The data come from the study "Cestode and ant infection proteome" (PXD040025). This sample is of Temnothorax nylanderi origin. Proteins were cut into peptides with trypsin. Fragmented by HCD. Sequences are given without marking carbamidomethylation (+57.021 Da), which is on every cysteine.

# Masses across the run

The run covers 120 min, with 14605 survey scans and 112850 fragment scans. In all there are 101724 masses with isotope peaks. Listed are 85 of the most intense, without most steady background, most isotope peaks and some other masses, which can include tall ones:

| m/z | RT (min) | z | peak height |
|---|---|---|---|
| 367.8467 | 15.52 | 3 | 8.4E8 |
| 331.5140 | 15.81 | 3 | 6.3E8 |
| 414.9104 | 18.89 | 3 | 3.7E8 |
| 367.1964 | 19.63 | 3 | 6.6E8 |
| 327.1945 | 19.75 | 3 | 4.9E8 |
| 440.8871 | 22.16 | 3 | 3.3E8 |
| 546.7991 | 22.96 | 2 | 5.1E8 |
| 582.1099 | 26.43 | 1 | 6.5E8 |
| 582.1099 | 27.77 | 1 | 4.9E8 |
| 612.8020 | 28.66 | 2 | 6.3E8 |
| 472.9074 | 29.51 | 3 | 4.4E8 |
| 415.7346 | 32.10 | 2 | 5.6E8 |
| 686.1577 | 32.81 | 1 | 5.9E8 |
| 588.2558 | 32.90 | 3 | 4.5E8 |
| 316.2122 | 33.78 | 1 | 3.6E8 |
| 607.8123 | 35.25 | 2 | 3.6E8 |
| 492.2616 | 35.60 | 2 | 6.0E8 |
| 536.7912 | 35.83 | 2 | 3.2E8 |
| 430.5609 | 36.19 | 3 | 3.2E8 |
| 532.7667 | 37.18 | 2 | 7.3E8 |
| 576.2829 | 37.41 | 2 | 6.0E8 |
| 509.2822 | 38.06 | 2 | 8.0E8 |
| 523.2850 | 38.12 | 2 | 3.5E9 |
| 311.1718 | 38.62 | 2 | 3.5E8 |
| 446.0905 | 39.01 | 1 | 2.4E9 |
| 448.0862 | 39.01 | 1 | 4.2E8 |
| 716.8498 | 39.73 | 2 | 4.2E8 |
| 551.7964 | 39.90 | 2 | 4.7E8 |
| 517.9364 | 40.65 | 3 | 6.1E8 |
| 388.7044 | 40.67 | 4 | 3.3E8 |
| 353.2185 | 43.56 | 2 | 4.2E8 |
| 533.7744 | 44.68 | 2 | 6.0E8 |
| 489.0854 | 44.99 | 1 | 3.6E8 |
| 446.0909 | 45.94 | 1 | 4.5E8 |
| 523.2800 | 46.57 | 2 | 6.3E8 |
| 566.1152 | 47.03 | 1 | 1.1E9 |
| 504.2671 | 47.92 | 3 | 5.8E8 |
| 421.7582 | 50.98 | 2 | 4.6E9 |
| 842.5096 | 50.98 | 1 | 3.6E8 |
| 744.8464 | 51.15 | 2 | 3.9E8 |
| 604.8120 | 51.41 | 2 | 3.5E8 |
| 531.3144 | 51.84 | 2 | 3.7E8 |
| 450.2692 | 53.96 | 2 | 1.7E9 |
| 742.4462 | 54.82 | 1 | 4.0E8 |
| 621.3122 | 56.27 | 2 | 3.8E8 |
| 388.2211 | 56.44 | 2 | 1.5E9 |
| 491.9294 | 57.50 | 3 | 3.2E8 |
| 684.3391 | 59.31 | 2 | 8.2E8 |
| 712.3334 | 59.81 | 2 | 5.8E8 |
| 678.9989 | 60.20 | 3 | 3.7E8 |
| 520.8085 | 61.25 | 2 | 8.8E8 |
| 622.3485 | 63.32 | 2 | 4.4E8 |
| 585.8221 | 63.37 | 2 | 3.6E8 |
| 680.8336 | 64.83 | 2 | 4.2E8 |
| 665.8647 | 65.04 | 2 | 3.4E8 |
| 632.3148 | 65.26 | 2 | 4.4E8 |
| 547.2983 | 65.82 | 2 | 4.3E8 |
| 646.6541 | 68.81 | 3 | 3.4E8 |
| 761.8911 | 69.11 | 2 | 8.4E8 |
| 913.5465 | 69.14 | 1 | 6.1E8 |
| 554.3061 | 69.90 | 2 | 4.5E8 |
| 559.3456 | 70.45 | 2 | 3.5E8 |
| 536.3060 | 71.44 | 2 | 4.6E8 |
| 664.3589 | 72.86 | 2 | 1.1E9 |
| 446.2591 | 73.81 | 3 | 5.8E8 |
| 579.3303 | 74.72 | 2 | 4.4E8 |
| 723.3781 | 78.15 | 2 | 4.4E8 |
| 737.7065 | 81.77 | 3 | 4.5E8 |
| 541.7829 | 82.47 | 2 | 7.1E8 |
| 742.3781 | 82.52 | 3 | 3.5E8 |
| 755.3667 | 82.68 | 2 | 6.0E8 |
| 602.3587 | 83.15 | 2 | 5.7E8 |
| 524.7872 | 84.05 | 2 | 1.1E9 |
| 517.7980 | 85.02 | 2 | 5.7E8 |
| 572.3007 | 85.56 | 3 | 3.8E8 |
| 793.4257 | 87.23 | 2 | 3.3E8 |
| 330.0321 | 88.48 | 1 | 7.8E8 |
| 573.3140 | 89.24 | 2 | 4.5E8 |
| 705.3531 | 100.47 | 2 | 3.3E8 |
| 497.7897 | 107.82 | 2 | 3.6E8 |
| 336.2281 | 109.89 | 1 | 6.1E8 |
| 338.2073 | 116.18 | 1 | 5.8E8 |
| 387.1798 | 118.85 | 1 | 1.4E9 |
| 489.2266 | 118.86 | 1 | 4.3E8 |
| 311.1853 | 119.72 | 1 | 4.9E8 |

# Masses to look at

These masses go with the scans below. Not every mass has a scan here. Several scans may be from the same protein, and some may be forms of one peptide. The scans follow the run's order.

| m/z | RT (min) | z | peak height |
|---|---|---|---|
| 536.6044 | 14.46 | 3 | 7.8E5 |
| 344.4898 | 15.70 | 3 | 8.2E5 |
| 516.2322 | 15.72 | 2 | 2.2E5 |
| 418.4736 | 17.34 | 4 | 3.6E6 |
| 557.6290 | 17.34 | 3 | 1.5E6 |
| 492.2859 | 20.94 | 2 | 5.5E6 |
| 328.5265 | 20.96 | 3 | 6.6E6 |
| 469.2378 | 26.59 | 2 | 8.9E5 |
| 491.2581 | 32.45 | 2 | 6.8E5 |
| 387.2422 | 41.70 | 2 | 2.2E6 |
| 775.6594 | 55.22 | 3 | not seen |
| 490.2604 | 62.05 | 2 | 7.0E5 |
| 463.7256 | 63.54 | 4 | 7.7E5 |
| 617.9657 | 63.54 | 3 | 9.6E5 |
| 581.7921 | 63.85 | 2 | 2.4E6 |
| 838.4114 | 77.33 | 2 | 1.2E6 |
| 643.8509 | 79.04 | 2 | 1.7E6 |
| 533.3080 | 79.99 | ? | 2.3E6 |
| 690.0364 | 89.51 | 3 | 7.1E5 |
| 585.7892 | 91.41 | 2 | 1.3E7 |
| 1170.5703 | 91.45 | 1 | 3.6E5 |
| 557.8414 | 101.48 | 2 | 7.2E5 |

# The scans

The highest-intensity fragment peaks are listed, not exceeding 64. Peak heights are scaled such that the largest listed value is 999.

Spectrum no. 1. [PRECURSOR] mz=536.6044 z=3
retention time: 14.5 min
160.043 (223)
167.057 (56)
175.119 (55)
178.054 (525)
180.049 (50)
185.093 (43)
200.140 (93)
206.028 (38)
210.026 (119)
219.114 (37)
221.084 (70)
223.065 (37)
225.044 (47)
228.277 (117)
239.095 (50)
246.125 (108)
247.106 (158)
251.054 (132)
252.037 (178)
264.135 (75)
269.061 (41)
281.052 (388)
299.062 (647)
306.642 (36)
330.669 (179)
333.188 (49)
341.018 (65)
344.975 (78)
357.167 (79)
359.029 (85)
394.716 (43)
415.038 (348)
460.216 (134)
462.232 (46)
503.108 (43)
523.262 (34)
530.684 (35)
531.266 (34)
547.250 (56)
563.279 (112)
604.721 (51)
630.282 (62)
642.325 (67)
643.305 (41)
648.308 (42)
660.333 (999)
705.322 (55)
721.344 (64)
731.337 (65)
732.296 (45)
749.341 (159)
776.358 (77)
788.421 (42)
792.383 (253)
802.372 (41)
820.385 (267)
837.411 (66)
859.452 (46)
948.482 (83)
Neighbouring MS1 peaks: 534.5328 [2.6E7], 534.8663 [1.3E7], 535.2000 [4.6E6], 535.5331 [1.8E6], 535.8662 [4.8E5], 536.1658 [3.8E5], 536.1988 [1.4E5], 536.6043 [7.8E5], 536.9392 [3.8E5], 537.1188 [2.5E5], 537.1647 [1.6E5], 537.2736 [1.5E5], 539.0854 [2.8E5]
Fragment ions: 175.119: y1 +R; 333.188: y3 +SA; 462.232: y4 +E; 563.279: y5 +T; 660.333: y6 +P; 330.669: y6^2; 788.421: y7 +K; 394.716: y7^2; 859.452: y8 +A; 460.216: b4; 547.250: b5 +S; 749.341: b7 +TT; 820.385: b8 +A; 948.482: b9 +K; 523.262: b10^2 +P; 642.325: y6-18; 643.305: y6-17; 630.282: b6-18; 731.337: b7-18; 802.372: b8-18; 721.344: a7; 792.383: a8
Leading candidate: RSTDSTTAKPTESAR
Posterior probability: 0.99
Source protein: Adipocyte plasma membrane-associated protein (DBV15_04687, A0A4S2K855, Temnothorax longispinosus)

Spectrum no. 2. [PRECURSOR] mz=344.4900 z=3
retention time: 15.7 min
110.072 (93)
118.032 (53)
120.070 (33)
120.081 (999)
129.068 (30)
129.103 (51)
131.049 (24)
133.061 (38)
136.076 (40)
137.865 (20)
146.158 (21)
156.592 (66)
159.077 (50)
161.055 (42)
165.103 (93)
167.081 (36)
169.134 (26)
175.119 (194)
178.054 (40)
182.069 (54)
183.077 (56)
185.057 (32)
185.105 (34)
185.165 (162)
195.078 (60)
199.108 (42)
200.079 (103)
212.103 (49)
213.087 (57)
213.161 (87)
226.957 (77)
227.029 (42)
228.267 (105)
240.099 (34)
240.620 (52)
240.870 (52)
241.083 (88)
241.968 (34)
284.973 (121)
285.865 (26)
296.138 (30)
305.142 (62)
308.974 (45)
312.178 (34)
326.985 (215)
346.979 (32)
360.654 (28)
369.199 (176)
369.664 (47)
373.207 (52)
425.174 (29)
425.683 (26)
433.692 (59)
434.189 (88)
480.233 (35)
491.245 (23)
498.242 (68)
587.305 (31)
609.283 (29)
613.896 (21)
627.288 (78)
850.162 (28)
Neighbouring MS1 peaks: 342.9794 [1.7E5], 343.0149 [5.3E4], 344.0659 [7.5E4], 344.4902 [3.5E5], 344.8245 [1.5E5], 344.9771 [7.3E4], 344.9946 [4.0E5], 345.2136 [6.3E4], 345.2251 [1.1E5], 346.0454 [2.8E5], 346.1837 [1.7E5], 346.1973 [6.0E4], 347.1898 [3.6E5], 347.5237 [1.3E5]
Fragment ions: 175.119: y1 +R; 312.178: y2 +H; 156.592: y2^2; 369.199: y3 +G; 185.105: y3^2; 498.242: y4 +E; 627.288: y5 +E; 480.233: y4-18; 240.620: y4-18^2; 305.142: y5-18^2; 369.664: y6-18^2; 433.692: y7-18^2; 110.072: H immonium; 120.081: F immonium
Leading candidate: FQEEEGHR
Posterior probability: 0.95
Source protein: Alpha-tocopherol transfer protein-like (LOC112467888, A0A6J1RC42, Temnothorax curvispinosus)

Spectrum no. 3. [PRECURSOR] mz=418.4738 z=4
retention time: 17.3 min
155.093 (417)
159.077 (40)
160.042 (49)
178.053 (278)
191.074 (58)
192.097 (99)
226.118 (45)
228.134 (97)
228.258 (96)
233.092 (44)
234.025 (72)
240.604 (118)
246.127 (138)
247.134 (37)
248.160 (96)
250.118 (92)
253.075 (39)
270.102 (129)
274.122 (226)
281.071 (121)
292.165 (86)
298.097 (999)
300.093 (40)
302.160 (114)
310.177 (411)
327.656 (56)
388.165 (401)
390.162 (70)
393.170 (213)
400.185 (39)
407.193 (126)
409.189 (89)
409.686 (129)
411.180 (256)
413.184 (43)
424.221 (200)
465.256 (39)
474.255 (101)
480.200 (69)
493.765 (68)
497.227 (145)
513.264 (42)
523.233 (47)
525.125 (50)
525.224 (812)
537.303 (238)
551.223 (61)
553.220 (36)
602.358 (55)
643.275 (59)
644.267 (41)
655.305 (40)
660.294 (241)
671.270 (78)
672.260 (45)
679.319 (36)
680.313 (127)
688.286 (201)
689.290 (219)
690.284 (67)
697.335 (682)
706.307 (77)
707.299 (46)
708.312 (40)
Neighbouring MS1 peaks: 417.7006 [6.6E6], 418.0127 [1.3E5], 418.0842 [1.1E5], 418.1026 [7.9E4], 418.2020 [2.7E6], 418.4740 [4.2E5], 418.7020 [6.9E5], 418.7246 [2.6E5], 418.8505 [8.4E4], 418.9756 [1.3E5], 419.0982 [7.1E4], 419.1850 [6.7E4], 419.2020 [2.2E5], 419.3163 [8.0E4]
Fragment ions: 248.160: y2 +TK; 474.255: y4 +PE; 465.256: y9^2; 493.765: y10^2 +G; 513.264: b5; 159.077: a2
Leading candidate: ADKPTATGGGNVKPETK
Posterior probability: 0.90
Source protein: Adipocyte plasma membrane-associated protein (DBV15_04687, A0A4S2K855, Temnothorax longispinosus)

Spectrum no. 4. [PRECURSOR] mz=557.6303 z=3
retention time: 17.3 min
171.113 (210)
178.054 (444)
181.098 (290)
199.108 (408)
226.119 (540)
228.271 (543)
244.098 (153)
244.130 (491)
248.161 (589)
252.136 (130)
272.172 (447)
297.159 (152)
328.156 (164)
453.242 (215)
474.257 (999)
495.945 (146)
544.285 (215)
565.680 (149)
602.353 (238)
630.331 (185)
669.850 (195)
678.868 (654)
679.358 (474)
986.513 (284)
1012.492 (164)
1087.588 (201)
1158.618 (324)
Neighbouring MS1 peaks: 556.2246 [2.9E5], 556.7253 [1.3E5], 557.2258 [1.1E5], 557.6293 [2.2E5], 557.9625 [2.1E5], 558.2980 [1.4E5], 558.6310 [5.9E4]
Fragment ions: 248.161: y2 +TK; 474.257: y4 +PE; 602.353: y5 +K; 986.513: y10; 1087.588: y11 +T; 544.285: y11^2; 1158.618: y12 +A; 630.331: y13^2 +T; 678.868: y14^2 +P; 669.850: y14-18^2; 297.159: b3-18; 171.113: int(PT-28); 181.098: int(PT-18); 199.108: int(PT); 244.130: int(DK)
Leading candidate: ADKPTATGGGNVKPETK
Posterior probability: 0.99
Source protein: Adipocyte plasma membrane-associated protein (DBV15_04687, A0A4S2K855, Temnothorax longispinosus)

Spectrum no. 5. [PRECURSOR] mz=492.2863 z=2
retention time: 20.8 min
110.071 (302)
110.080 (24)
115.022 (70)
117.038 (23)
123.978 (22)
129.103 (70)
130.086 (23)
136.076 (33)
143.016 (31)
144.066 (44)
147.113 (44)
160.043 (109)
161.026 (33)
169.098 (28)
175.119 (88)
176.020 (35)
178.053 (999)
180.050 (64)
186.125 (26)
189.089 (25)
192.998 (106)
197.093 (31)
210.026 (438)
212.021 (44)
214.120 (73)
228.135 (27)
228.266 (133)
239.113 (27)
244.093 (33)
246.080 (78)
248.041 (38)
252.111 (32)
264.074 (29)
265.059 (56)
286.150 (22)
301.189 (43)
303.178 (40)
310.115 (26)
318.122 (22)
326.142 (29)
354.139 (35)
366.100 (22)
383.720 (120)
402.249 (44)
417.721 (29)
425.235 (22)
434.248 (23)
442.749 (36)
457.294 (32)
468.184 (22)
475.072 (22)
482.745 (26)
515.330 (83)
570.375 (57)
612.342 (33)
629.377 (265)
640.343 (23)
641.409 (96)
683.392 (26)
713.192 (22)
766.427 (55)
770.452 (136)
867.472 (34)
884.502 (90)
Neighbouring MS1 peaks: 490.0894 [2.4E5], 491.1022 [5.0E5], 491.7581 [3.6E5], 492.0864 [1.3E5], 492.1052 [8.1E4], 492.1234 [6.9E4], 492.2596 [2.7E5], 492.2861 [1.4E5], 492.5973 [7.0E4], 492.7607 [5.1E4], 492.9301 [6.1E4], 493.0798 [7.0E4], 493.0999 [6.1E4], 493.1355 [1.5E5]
Fragment ions: 147.113: y1 +K; 301.189: y3 +PG; 457.294: y4 +R; 570.375: y5 +L; 641.409: y6 +A; 770.452: y7 +E; 884.502: y8 +N; 442.749: y8^2; 214.120: b2 +VN; 683.392: b6; 129.103: y1-18; 130.086: y1-17; 867.472: y8-17; 434.248: y8-17^2; 197.093: b2-17; 326.142: b3-17; 186.125: a2
Leading candidate: VNEALRPGK
Posterior probability: 0.99
Source protein: Alpha-tocopherol transfer protein-like (LOC112467888, A0A6J1RC42, Temnothorax curvispinosus)

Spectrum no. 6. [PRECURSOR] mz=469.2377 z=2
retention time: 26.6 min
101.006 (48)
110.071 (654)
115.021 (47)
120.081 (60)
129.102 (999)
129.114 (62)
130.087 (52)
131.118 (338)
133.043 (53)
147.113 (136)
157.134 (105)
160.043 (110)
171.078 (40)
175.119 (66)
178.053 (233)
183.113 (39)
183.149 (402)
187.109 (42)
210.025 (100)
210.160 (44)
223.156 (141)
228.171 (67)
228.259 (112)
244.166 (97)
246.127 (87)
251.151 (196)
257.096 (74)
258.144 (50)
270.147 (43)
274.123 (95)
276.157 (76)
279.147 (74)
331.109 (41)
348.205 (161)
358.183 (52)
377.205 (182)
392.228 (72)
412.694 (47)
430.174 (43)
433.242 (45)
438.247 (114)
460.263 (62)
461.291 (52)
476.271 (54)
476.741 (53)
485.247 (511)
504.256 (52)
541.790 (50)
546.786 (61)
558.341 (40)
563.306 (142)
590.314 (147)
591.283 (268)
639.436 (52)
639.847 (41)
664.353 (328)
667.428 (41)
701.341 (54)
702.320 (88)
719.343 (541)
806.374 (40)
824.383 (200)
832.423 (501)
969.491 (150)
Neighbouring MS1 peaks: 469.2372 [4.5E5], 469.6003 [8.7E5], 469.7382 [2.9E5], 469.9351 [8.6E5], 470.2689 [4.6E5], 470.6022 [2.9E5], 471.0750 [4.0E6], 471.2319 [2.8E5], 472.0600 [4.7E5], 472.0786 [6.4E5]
Fragment ions: 147.113: y1 +K; 276.157: y2 +E; 377.205: y3 +T; 476.271: y4 +V; 563.306: y5 +S; 664.353: y6 +T; 824.383: y7 +C; 412.694: y7^2; 274.123: b2 +LC; 129.102: y1-18; 130.087: y1-17; 258.144: y2-18; 806.374: y7-18; 246.127: a2; 133.043: C(cam) immonium
Leading candidate: LCTSVTEK
Posterior probability: 0.99
Source protein: Mitochondrial-processing peptidase subunit beta (LOC112452386, A0A6J1PG23, Temnothorax curvispinosus)

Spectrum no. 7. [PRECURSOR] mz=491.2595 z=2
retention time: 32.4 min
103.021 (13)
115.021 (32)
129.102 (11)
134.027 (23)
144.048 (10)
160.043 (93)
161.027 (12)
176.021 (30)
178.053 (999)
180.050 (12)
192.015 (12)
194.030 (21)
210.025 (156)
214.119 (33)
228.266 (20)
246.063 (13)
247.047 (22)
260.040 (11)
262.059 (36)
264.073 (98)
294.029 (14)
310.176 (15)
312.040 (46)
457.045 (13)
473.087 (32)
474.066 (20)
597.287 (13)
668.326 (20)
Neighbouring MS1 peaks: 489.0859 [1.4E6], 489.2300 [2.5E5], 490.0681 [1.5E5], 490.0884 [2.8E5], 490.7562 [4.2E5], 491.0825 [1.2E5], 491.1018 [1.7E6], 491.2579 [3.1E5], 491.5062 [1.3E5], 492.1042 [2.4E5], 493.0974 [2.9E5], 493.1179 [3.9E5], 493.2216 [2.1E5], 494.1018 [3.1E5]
Fragment ions: 310.176: y2 +YK; 597.287: y5 +TGE; 668.326: y6 +A; 214.119: b2 +VN; 129.102: y1-18
Leading candidate: VNVATGEYK picked at isotope +1
Posterior probability: 0.85
Other contenders: something else (0.15)
Source protein: Adipocyte plasma membrane-associated protein (DBV15_04687, A0A4S2K855, Temnothorax longispinosus)

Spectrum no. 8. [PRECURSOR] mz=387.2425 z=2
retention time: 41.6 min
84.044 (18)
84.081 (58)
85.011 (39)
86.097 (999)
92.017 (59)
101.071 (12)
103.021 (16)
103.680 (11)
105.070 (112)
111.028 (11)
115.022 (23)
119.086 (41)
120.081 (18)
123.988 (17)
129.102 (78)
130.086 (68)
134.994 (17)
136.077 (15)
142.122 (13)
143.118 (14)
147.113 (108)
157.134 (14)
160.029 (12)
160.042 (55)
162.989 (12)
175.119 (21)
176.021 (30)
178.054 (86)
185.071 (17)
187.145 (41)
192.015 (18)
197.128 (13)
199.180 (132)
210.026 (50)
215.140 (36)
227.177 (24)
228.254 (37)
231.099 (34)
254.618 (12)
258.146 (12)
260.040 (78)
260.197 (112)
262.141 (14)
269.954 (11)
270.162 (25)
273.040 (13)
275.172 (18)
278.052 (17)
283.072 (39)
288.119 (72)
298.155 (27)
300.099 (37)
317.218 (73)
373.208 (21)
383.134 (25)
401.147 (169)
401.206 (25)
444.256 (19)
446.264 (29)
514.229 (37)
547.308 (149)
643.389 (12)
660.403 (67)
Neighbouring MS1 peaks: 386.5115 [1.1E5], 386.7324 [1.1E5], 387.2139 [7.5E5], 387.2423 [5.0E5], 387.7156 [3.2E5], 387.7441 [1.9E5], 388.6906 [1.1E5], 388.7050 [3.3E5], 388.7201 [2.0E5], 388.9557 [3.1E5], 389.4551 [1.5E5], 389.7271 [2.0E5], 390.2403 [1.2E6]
Fragment ions: 147.113: y1 +K; 260.197: y2 +L; 317.218: y3 +G; 446.264: y4 +E; 547.308: y5 +T; 660.403: y6 +I; 227.177: b2 +II; 129.102: y1-18; 130.086: y1-17; 199.180: a2; 187.145: int(IT-28); 197.128: int(IT-18); 215.140: int(IT); 231.099: int(TE); 288.119: int(TEG); 401.206: int(ITEG); 84.044: E-18 immonium; 84.081: K-17 immonium; 86.097: L/I immonium
Leading candidate: IITEGLK
Posterior probability: 0.90
Source protein: oleoyl-[acyl-carrier-protein] hydrolase (LOC112455799, A0A6J1PYA1, Temnothorax curvispinosus)

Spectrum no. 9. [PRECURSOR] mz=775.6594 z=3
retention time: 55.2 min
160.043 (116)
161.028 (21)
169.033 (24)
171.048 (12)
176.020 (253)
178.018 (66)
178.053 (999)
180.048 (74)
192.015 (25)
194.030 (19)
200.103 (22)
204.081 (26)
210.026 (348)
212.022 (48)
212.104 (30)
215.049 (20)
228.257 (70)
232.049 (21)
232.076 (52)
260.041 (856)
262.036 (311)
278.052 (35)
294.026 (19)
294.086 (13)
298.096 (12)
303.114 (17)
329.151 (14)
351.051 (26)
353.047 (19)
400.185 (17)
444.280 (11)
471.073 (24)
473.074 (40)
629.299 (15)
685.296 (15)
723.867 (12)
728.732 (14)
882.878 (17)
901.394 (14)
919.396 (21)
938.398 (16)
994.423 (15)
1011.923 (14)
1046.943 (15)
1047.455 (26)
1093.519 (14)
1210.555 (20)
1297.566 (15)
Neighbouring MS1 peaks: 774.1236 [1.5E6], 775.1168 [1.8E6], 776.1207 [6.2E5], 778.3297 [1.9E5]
Fragment ions: 685.296: y5; 919.396: y7 +SF; 1047.455: y8 +Q; 1297.566: y10 +SY; 882.878: y14^2; 1046.943: y17^2 +AEQ; 232.076: b2 +AC; 303.114: b3 +A; 901.394: y7-18; 938.398: y15-17^2; 204.081: a2
Leading candidate: ACAEQGLCHSYQSFNTCYK picked at isotope +1
Posterior probability: 0.90
Source protein: Mitochondrial-processing peptidase subunit beta (LOC112452386, A0A6J1PG23, Temnothorax curvispinosus)

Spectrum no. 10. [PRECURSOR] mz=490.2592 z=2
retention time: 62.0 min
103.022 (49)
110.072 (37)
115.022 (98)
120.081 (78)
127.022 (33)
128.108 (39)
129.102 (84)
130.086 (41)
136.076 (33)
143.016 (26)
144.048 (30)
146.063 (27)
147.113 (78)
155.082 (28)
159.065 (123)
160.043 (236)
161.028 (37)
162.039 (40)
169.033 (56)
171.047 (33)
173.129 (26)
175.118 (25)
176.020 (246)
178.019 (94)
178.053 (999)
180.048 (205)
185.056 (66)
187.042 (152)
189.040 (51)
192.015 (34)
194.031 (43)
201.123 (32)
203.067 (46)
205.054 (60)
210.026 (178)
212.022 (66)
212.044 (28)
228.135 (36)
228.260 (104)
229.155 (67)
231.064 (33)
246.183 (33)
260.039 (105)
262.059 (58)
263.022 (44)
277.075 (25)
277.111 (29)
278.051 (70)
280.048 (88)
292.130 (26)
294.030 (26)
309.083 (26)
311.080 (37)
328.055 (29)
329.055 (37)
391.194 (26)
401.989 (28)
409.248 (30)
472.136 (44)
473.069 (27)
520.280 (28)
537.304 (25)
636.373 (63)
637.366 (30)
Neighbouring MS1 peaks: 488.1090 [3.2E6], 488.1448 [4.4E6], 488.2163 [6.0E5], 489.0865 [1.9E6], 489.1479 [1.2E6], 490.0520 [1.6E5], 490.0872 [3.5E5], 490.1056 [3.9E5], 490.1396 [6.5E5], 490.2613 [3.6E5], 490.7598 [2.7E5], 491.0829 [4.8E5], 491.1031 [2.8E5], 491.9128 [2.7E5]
Fragment ions: 147.113: y1 +K; 246.183: y2 +V; 409.248: y3 +Y; 537.304: y4 +Q; 636.373: y5 +V; 231.064: b2 +DD; 129.102: y1-18; 130.086: y1-17; 229.155: y2-17; 520.280: y4-17; 203.067: a2; 136.076: Y immonium
Leading candidate: DDLVQYVK
Posterior probability: 0.90
Source protein: Mitochondrial-processing peptidase subunit beta (LOC112452386, A0A6J1PG23, Temnothorax curvispinosus)

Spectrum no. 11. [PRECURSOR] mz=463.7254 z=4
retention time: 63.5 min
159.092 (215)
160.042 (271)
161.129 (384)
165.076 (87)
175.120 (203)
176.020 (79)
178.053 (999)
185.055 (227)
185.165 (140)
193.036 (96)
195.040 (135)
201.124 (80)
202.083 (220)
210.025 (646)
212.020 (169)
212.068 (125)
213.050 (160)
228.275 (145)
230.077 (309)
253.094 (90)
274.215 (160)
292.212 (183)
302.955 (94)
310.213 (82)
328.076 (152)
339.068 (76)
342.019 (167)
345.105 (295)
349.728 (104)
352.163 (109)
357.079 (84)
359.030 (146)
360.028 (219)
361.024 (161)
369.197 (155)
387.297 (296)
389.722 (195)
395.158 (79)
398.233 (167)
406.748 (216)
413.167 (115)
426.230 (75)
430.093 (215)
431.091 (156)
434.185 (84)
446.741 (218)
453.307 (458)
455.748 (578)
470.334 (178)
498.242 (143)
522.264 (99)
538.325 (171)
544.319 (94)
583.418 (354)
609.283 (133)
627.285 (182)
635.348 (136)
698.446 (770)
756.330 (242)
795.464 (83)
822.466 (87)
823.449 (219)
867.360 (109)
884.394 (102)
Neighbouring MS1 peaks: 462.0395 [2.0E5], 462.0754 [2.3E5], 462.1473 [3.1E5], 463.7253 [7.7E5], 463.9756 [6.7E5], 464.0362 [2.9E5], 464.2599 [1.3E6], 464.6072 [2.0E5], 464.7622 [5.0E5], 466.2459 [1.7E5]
Against scan 2, this peptide measures about 820.42 Da heavier. Shared peaks include that scan's y1, y3, y4 and y5.
Fragment ions: 175.120: y1 +R; 369.197: y3 +GH; 498.242: y4 +E; 627.285: y5 +E; 756.330: y6 +E; 884.394: y7 +Q; 635.348: b6; 609.283: y5-18; 867.360: y7-17; 434.185: y7-17^2; 185.165: a2; 159.092: W immonium
Leading candidate: LVDHVAWFQEEEGHR
Posterior probability: 0.90
Source protein: Alpha-tocopherol transfer protein-like (LOC112467888, A0A6J1RC42, Temnothorax curvispinosus)

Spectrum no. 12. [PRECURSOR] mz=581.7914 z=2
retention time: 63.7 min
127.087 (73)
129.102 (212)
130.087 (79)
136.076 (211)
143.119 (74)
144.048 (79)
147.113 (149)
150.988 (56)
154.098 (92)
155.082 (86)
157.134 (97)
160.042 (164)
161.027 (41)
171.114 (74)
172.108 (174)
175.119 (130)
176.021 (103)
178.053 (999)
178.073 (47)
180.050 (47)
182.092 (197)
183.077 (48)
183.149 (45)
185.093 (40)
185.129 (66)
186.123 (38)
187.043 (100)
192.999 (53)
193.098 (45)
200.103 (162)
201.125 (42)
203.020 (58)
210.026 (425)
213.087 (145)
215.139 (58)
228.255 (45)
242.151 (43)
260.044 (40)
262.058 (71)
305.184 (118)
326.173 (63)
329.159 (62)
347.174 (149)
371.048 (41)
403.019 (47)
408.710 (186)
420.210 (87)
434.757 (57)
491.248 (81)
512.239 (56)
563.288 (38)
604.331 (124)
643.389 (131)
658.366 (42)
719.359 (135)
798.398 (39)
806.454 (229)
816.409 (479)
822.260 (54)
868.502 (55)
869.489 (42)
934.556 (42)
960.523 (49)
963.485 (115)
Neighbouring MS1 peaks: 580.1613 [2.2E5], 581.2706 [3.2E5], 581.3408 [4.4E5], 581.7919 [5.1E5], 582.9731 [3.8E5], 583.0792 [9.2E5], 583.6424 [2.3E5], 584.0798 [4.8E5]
Fragment ions: 147.113: y1 +K; 305.184: y3 +SA; 420.210: y4 +D; 491.248: y5 +A; 604.331: y6 +L; 719.359: y7 +D; 816.409: y8 +P; 408.710: y8^2; 963.485: y9 +F; 200.103: b2 +QA; 347.174: b3 +F; 129.102: y1-18; 130.087: y1-17; 201.125: y2-17; 798.398: y8-18; 182.092: b2-18; 183.077: b2-17; 329.159: b3-18; 172.108: a2; 326.173: int(PDL); 512.239: int(PDLAD)
Leading candidate: QAFPDLADSAK
Posterior probability: 0.99
Source protein: Adipocyte plasma membrane-associated protein (DBV15_04687, A0A4S2K855, Temnothorax longispinosus)

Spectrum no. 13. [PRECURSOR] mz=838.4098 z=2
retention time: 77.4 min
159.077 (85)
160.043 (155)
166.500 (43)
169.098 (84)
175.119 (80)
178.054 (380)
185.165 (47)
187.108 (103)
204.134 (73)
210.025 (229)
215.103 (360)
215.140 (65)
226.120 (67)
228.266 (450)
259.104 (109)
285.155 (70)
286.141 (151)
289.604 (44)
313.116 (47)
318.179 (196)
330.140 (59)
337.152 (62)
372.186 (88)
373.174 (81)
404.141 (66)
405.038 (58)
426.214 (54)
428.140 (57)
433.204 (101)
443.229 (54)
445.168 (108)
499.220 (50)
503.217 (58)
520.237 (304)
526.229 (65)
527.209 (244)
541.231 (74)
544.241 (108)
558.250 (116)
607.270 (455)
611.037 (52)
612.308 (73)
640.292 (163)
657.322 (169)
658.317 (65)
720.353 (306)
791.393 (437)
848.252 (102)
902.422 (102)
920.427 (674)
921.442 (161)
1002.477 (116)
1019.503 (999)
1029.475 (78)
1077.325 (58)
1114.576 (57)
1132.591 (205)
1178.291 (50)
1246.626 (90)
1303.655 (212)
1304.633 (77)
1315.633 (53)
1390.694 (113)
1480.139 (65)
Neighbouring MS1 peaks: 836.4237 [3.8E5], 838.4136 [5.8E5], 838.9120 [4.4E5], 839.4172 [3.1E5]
Fragment ions: 204.134: y2 +GK; 318.179: y3 +N; 433.204: y4 +D; 520.237: y5 +S; 607.270: y6 +S; 720.353: y7 +L; 791.393: y8 +A; 920.427: y9 +E; 1019.503: y10 +V; 1132.591: y11 +I; 1246.626: y12 +N; 1303.655: y13 +G; 1390.694: y14 +S; 215.103: b2 +VD; 286.141: b3 +A; 373.174: b4 +S; 544.241: b6 +GN; 657.322: b7 +I; 503.217: y5-17; 902.422: y9-18; 1002.477: y10-17; 1114.576: y11-18; 526.229: b6-18; 527.209: b6-17; 640.292: b7-17; 187.108: a2; 159.077: int(AS); 259.104: int(SGN); 285.155: int(GNI); 330.140: int(ASGN); 372.186: int(SGNI); 404.141: int(SSDN)
Leading candidate: VDASGNIVEALSSDNGK
Posterior probability: 0.99
Source protein: Adipocyte plasma membrane-associated protein (DBV15_04687, A0A4S2K855, Temnothorax longispinosus)

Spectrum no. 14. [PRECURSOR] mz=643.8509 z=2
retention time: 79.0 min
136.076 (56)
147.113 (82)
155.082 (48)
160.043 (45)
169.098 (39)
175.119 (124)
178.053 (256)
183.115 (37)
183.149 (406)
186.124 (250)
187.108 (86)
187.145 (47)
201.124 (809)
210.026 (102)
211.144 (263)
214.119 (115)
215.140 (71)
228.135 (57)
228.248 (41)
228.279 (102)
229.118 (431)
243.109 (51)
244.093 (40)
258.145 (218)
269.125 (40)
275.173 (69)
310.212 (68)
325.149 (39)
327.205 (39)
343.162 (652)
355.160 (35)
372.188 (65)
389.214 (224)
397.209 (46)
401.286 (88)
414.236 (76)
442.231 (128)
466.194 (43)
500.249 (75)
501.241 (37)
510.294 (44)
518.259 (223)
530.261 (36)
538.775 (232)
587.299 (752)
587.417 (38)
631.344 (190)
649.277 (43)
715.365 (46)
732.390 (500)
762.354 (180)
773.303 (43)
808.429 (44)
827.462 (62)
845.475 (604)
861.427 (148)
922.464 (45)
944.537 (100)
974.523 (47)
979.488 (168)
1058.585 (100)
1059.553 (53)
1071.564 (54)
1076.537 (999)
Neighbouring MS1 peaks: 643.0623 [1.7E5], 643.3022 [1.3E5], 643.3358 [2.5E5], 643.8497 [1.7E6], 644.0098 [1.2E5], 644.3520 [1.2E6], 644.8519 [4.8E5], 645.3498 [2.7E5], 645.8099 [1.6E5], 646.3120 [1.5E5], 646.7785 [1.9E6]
Fragment ions: 147.113: y1 +K; 275.173: y2 +Q; 389.214: y3 +N; 518.259: y4 +E; 631.344: y5 +I; 732.390: y6 +T; 845.475: y7 +L; 944.537: y8 +V; 1058.585: y9 +N; 229.118: b2 +DL; 343.162: b3 +N; 442.231: b4 +V; 258.145: y2-17; 372.188: y3-17; 500.249: y4-18; 715.365: y6-17; 827.462: y7-18; 414.236: y7-18^2; 325.149: b3-18; 201.124: a2; 186.124: int(NV-28); 187.145: int(LT-28); 214.119: int(NV); 215.140: int(LT); 228.135: int(LN); 243.109: int(NQ); 244.093: int(EN); 327.205: int(LNV)
Leading candidate: DLNVLTIENQK
Posterior probability: 0.99
Source protein: oleoyl-[acyl-carrier-protein] hydrolase (LOC112455799, A0A6J1PYA1, Temnothorax curvispinosus)

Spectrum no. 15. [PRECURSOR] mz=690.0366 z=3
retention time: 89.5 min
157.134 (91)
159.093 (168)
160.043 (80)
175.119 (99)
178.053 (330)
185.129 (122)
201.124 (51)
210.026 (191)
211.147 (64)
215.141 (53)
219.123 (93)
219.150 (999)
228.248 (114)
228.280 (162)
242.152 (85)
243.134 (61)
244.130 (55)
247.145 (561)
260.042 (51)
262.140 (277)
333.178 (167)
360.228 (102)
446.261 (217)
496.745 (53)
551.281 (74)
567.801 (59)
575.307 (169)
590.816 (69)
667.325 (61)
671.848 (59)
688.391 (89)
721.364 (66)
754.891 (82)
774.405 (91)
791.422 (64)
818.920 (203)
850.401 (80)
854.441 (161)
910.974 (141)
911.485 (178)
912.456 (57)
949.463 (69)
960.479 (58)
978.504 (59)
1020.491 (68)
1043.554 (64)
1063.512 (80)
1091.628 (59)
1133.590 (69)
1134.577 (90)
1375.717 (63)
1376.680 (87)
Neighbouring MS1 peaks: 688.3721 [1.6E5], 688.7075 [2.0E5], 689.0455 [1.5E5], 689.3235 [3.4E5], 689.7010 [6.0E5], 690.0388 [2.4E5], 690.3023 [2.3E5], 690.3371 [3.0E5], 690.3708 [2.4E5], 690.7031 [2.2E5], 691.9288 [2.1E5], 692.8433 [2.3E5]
Fragment ions: 262.140: y2 +DK; 333.178: y3 +A; 446.261: y4 +L; 575.307: y5 +E; 688.391: y6 +I; 590.816: y10^2; 754.891: y14^2; 818.920: y16^2 +GA; 854.441: y17^2 +A; 910.974: y18^2 +L; 247.145: b2 +FV; 360.228: b3 +L; 244.130: y2-18; 219.150: a2; 157.134: int(LA-28); 185.129: int(LA); 215.141: int(IE-28); 242.152: int(QL); 243.134: int(IE)
Leading candidate: FVLAGAGGVDHNQLIELADK picked at isotope +1
Posterior probability: 0.99
Source protein: Mitochondrial-processing peptidase subunit beta (LOC112452386, A0A6J1PG23, Temnothorax curvispinosus)

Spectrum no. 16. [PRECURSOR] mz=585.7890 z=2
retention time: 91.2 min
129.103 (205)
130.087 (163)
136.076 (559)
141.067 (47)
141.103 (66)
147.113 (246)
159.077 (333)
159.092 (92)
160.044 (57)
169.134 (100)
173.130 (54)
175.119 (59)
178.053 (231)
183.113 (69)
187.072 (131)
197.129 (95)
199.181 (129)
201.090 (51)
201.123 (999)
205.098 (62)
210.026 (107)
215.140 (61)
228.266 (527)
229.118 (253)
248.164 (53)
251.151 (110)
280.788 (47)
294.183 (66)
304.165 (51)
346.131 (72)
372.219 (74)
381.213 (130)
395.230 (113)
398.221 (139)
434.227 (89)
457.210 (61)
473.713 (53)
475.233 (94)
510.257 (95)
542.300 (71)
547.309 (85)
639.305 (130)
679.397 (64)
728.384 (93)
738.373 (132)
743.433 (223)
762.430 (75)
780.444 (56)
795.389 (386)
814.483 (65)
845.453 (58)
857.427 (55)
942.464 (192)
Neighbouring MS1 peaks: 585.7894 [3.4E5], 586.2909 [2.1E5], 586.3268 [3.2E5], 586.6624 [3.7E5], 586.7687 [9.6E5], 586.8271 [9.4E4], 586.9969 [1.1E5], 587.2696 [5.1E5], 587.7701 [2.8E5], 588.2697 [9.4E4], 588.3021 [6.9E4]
Fragment ions: 147.113: y1 +K; 294.183: y2 +F; 381.213: y3 +S; 510.257: y4 +E; 639.305: y5 +E; 738.373: y6 +V; 795.389: y7 +G; 942.464: y8 +F; 229.118: b2 +DL; 129.103: y1-18; 130.087: y1-17; 201.123: a2; 304.165: int(FGV)
Leading candidate: DLFGVEESFK
Posterior probability: 0.99
Source protein: Alpha-tocopherol transfer protein-like (LOC112467888, A0A6J1RC42, Temnothorax curvispinosus)

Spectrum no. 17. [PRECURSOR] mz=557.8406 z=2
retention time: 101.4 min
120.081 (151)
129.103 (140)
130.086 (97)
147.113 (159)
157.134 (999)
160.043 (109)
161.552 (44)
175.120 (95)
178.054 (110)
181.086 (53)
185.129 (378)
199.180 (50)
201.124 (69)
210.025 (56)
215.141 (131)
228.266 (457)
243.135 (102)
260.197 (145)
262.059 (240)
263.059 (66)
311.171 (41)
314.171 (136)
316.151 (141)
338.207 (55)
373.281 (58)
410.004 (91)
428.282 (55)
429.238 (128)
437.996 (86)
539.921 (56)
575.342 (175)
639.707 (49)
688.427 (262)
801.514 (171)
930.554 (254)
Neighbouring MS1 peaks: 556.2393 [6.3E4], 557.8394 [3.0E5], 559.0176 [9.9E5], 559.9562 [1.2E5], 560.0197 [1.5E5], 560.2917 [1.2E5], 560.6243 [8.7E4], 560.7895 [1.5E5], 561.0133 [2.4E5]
Fragment ions: 147.113: y1 +K; 260.197: y2 +I; 373.281: y3 +I; 575.342: y5 +SD; 688.427: y6 +L; 801.514: y7 +I; 930.554: y8 +E; 185.129: b2 +AI; 314.171: b3 +E; 129.103: y1-18; 130.086: y1-17; 157.134: a2; 201.124: int(LS); 215.141: int(IE-28); 243.135: int(IE); 316.151: int(LSD); 429.238: int(ILSD)
Leading candidate: AIEILSDIIK
Posterior probability: 0.99
Source protein: Mitochondrial-processing peptidase subunit beta (LOC112452386, A0A6J1PG23, Temnothorax curvispinosus)

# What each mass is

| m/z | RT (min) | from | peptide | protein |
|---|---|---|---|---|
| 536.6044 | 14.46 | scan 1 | RSTDSTTAKPTESAR | Adipocyte plasma membrane-associated protein (A0A4S2K855) |
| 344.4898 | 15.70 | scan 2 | FQEEEGHR | Alpha-tocopherol transfer protein-like (A0A6J1RC42) |
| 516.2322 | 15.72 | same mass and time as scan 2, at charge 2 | FQEEEGHR | Alpha-tocopherol transfer protein-like (A0A6J1RC42) |
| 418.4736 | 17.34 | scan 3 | ADKPTATGGGNVKPETK | Adipocyte plasma membrane-associated protein (A0A4S2K855) |
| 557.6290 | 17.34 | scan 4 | ADKPTATGGGNVKPETK | Adipocyte plasma membrane-associated protein (A0A4S2K855) |
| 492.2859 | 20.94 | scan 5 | VNEALRPGK | Alpha-tocopherol transfer protein-like (A0A6J1RC42) |
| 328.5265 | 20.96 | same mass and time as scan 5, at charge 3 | VNEALRPGK | Alpha-tocopherol transfer protein-like (A0A6J1RC42) |
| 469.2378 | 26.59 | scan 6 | LCTSVTEK | Mitochondrial-processing peptidase subunit beta (A0A6J1PG23) |
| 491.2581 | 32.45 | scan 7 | VNVATGEYK picked at isotope +1 | Adipocyte plasma membrane-associated protein (A0A4S2K855) |
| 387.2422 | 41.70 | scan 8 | IITEGLK | oleoyl-[acyl-carrier-protein] hydrolase (A0A6J1PYA1) |
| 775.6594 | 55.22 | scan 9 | ACAEQGLCHSYQSFNTCYK picked at isotope +1 | Mitochondrial-processing peptidase subunit beta (A0A6J1PG23) |
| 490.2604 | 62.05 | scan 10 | DDLVQYVK | Mitochondrial-processing peptidase subunit beta (A0A6J1PG23) |
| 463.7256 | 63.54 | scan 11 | LVDHVAWFQEEEGHR | Alpha-tocopherol transfer protein-like (A0A6J1RC42) |
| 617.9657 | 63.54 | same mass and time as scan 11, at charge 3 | LVDHVAWFQEEEGHR | Alpha-tocopherol transfer protein-like (A0A6J1RC42) |
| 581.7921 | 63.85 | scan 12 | QAFPDLADSAK | Adipocyte plasma membrane-associated protein (A0A4S2K855) |
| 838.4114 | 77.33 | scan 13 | VDASGNIVEALSSDNGK | Adipocyte plasma membrane-associated protein (A0A4S2K855) |
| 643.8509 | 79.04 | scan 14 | DLNVLTIENQK | oleoyl-[acyl-carrier-protein] hydrolase (A0A6J1PYA1) |
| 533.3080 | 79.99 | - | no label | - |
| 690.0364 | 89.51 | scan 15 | FVLAGAGGVDHNQLIELADK picked at isotope +1 | Mitochondrial-processing peptidase subunit beta (A0A6J1PG23) |
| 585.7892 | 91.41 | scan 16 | DLFGVEESFK | Alpha-tocopherol transfer protein-like (A0A6J1RC42) |
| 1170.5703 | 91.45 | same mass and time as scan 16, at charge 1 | DLFGVEESFK | Alpha-tocopherol transfer protein-like (A0A6J1RC42) |
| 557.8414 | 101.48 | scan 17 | AIEILSDIIK | Mitochondrial-processing peptidase subunit beta (A0A6J1PG23) |

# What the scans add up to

- Scans 1, 3, 4, 7, 12 and 13: 5 peptides of Adipocyte plasma membrane-associated protein (DBV15_04687, A0A4S2K855, Temnothorax longispinosus). These scans cover residues 136-144, 354-370, 401-411, 428-442 and 499-515 of its 596 residues.
- Scans 2, 5, 11 and 16: 4 peptides of Alpha-tocopherol transfer protein-like (LOC112467888, A0A6J1RC42, Temnothorax curvispinosus). These scans cover residues 257-280 and 286-295 of its 300 residues.
- Scans 6, 9, 10, 15 and 17: 5 peptides of Mitochondrial-processing peptidase subunit beta (LOC112452386, A0A6J1PG23, Temnothorax curvispinosus). These scans cover residues 140-149, 211-218, 226-245, 328-346 and 376-383 of its 477 residues.
- Scans 8 and 14: 2 peptides of oleoyl-[acyl-carrier-protein] hydrolase (LOC112455799, A0A6J1PYA1, Temnothorax curvispinosus). These scans cover residues 274-280 and 856-866 of its 959 residues.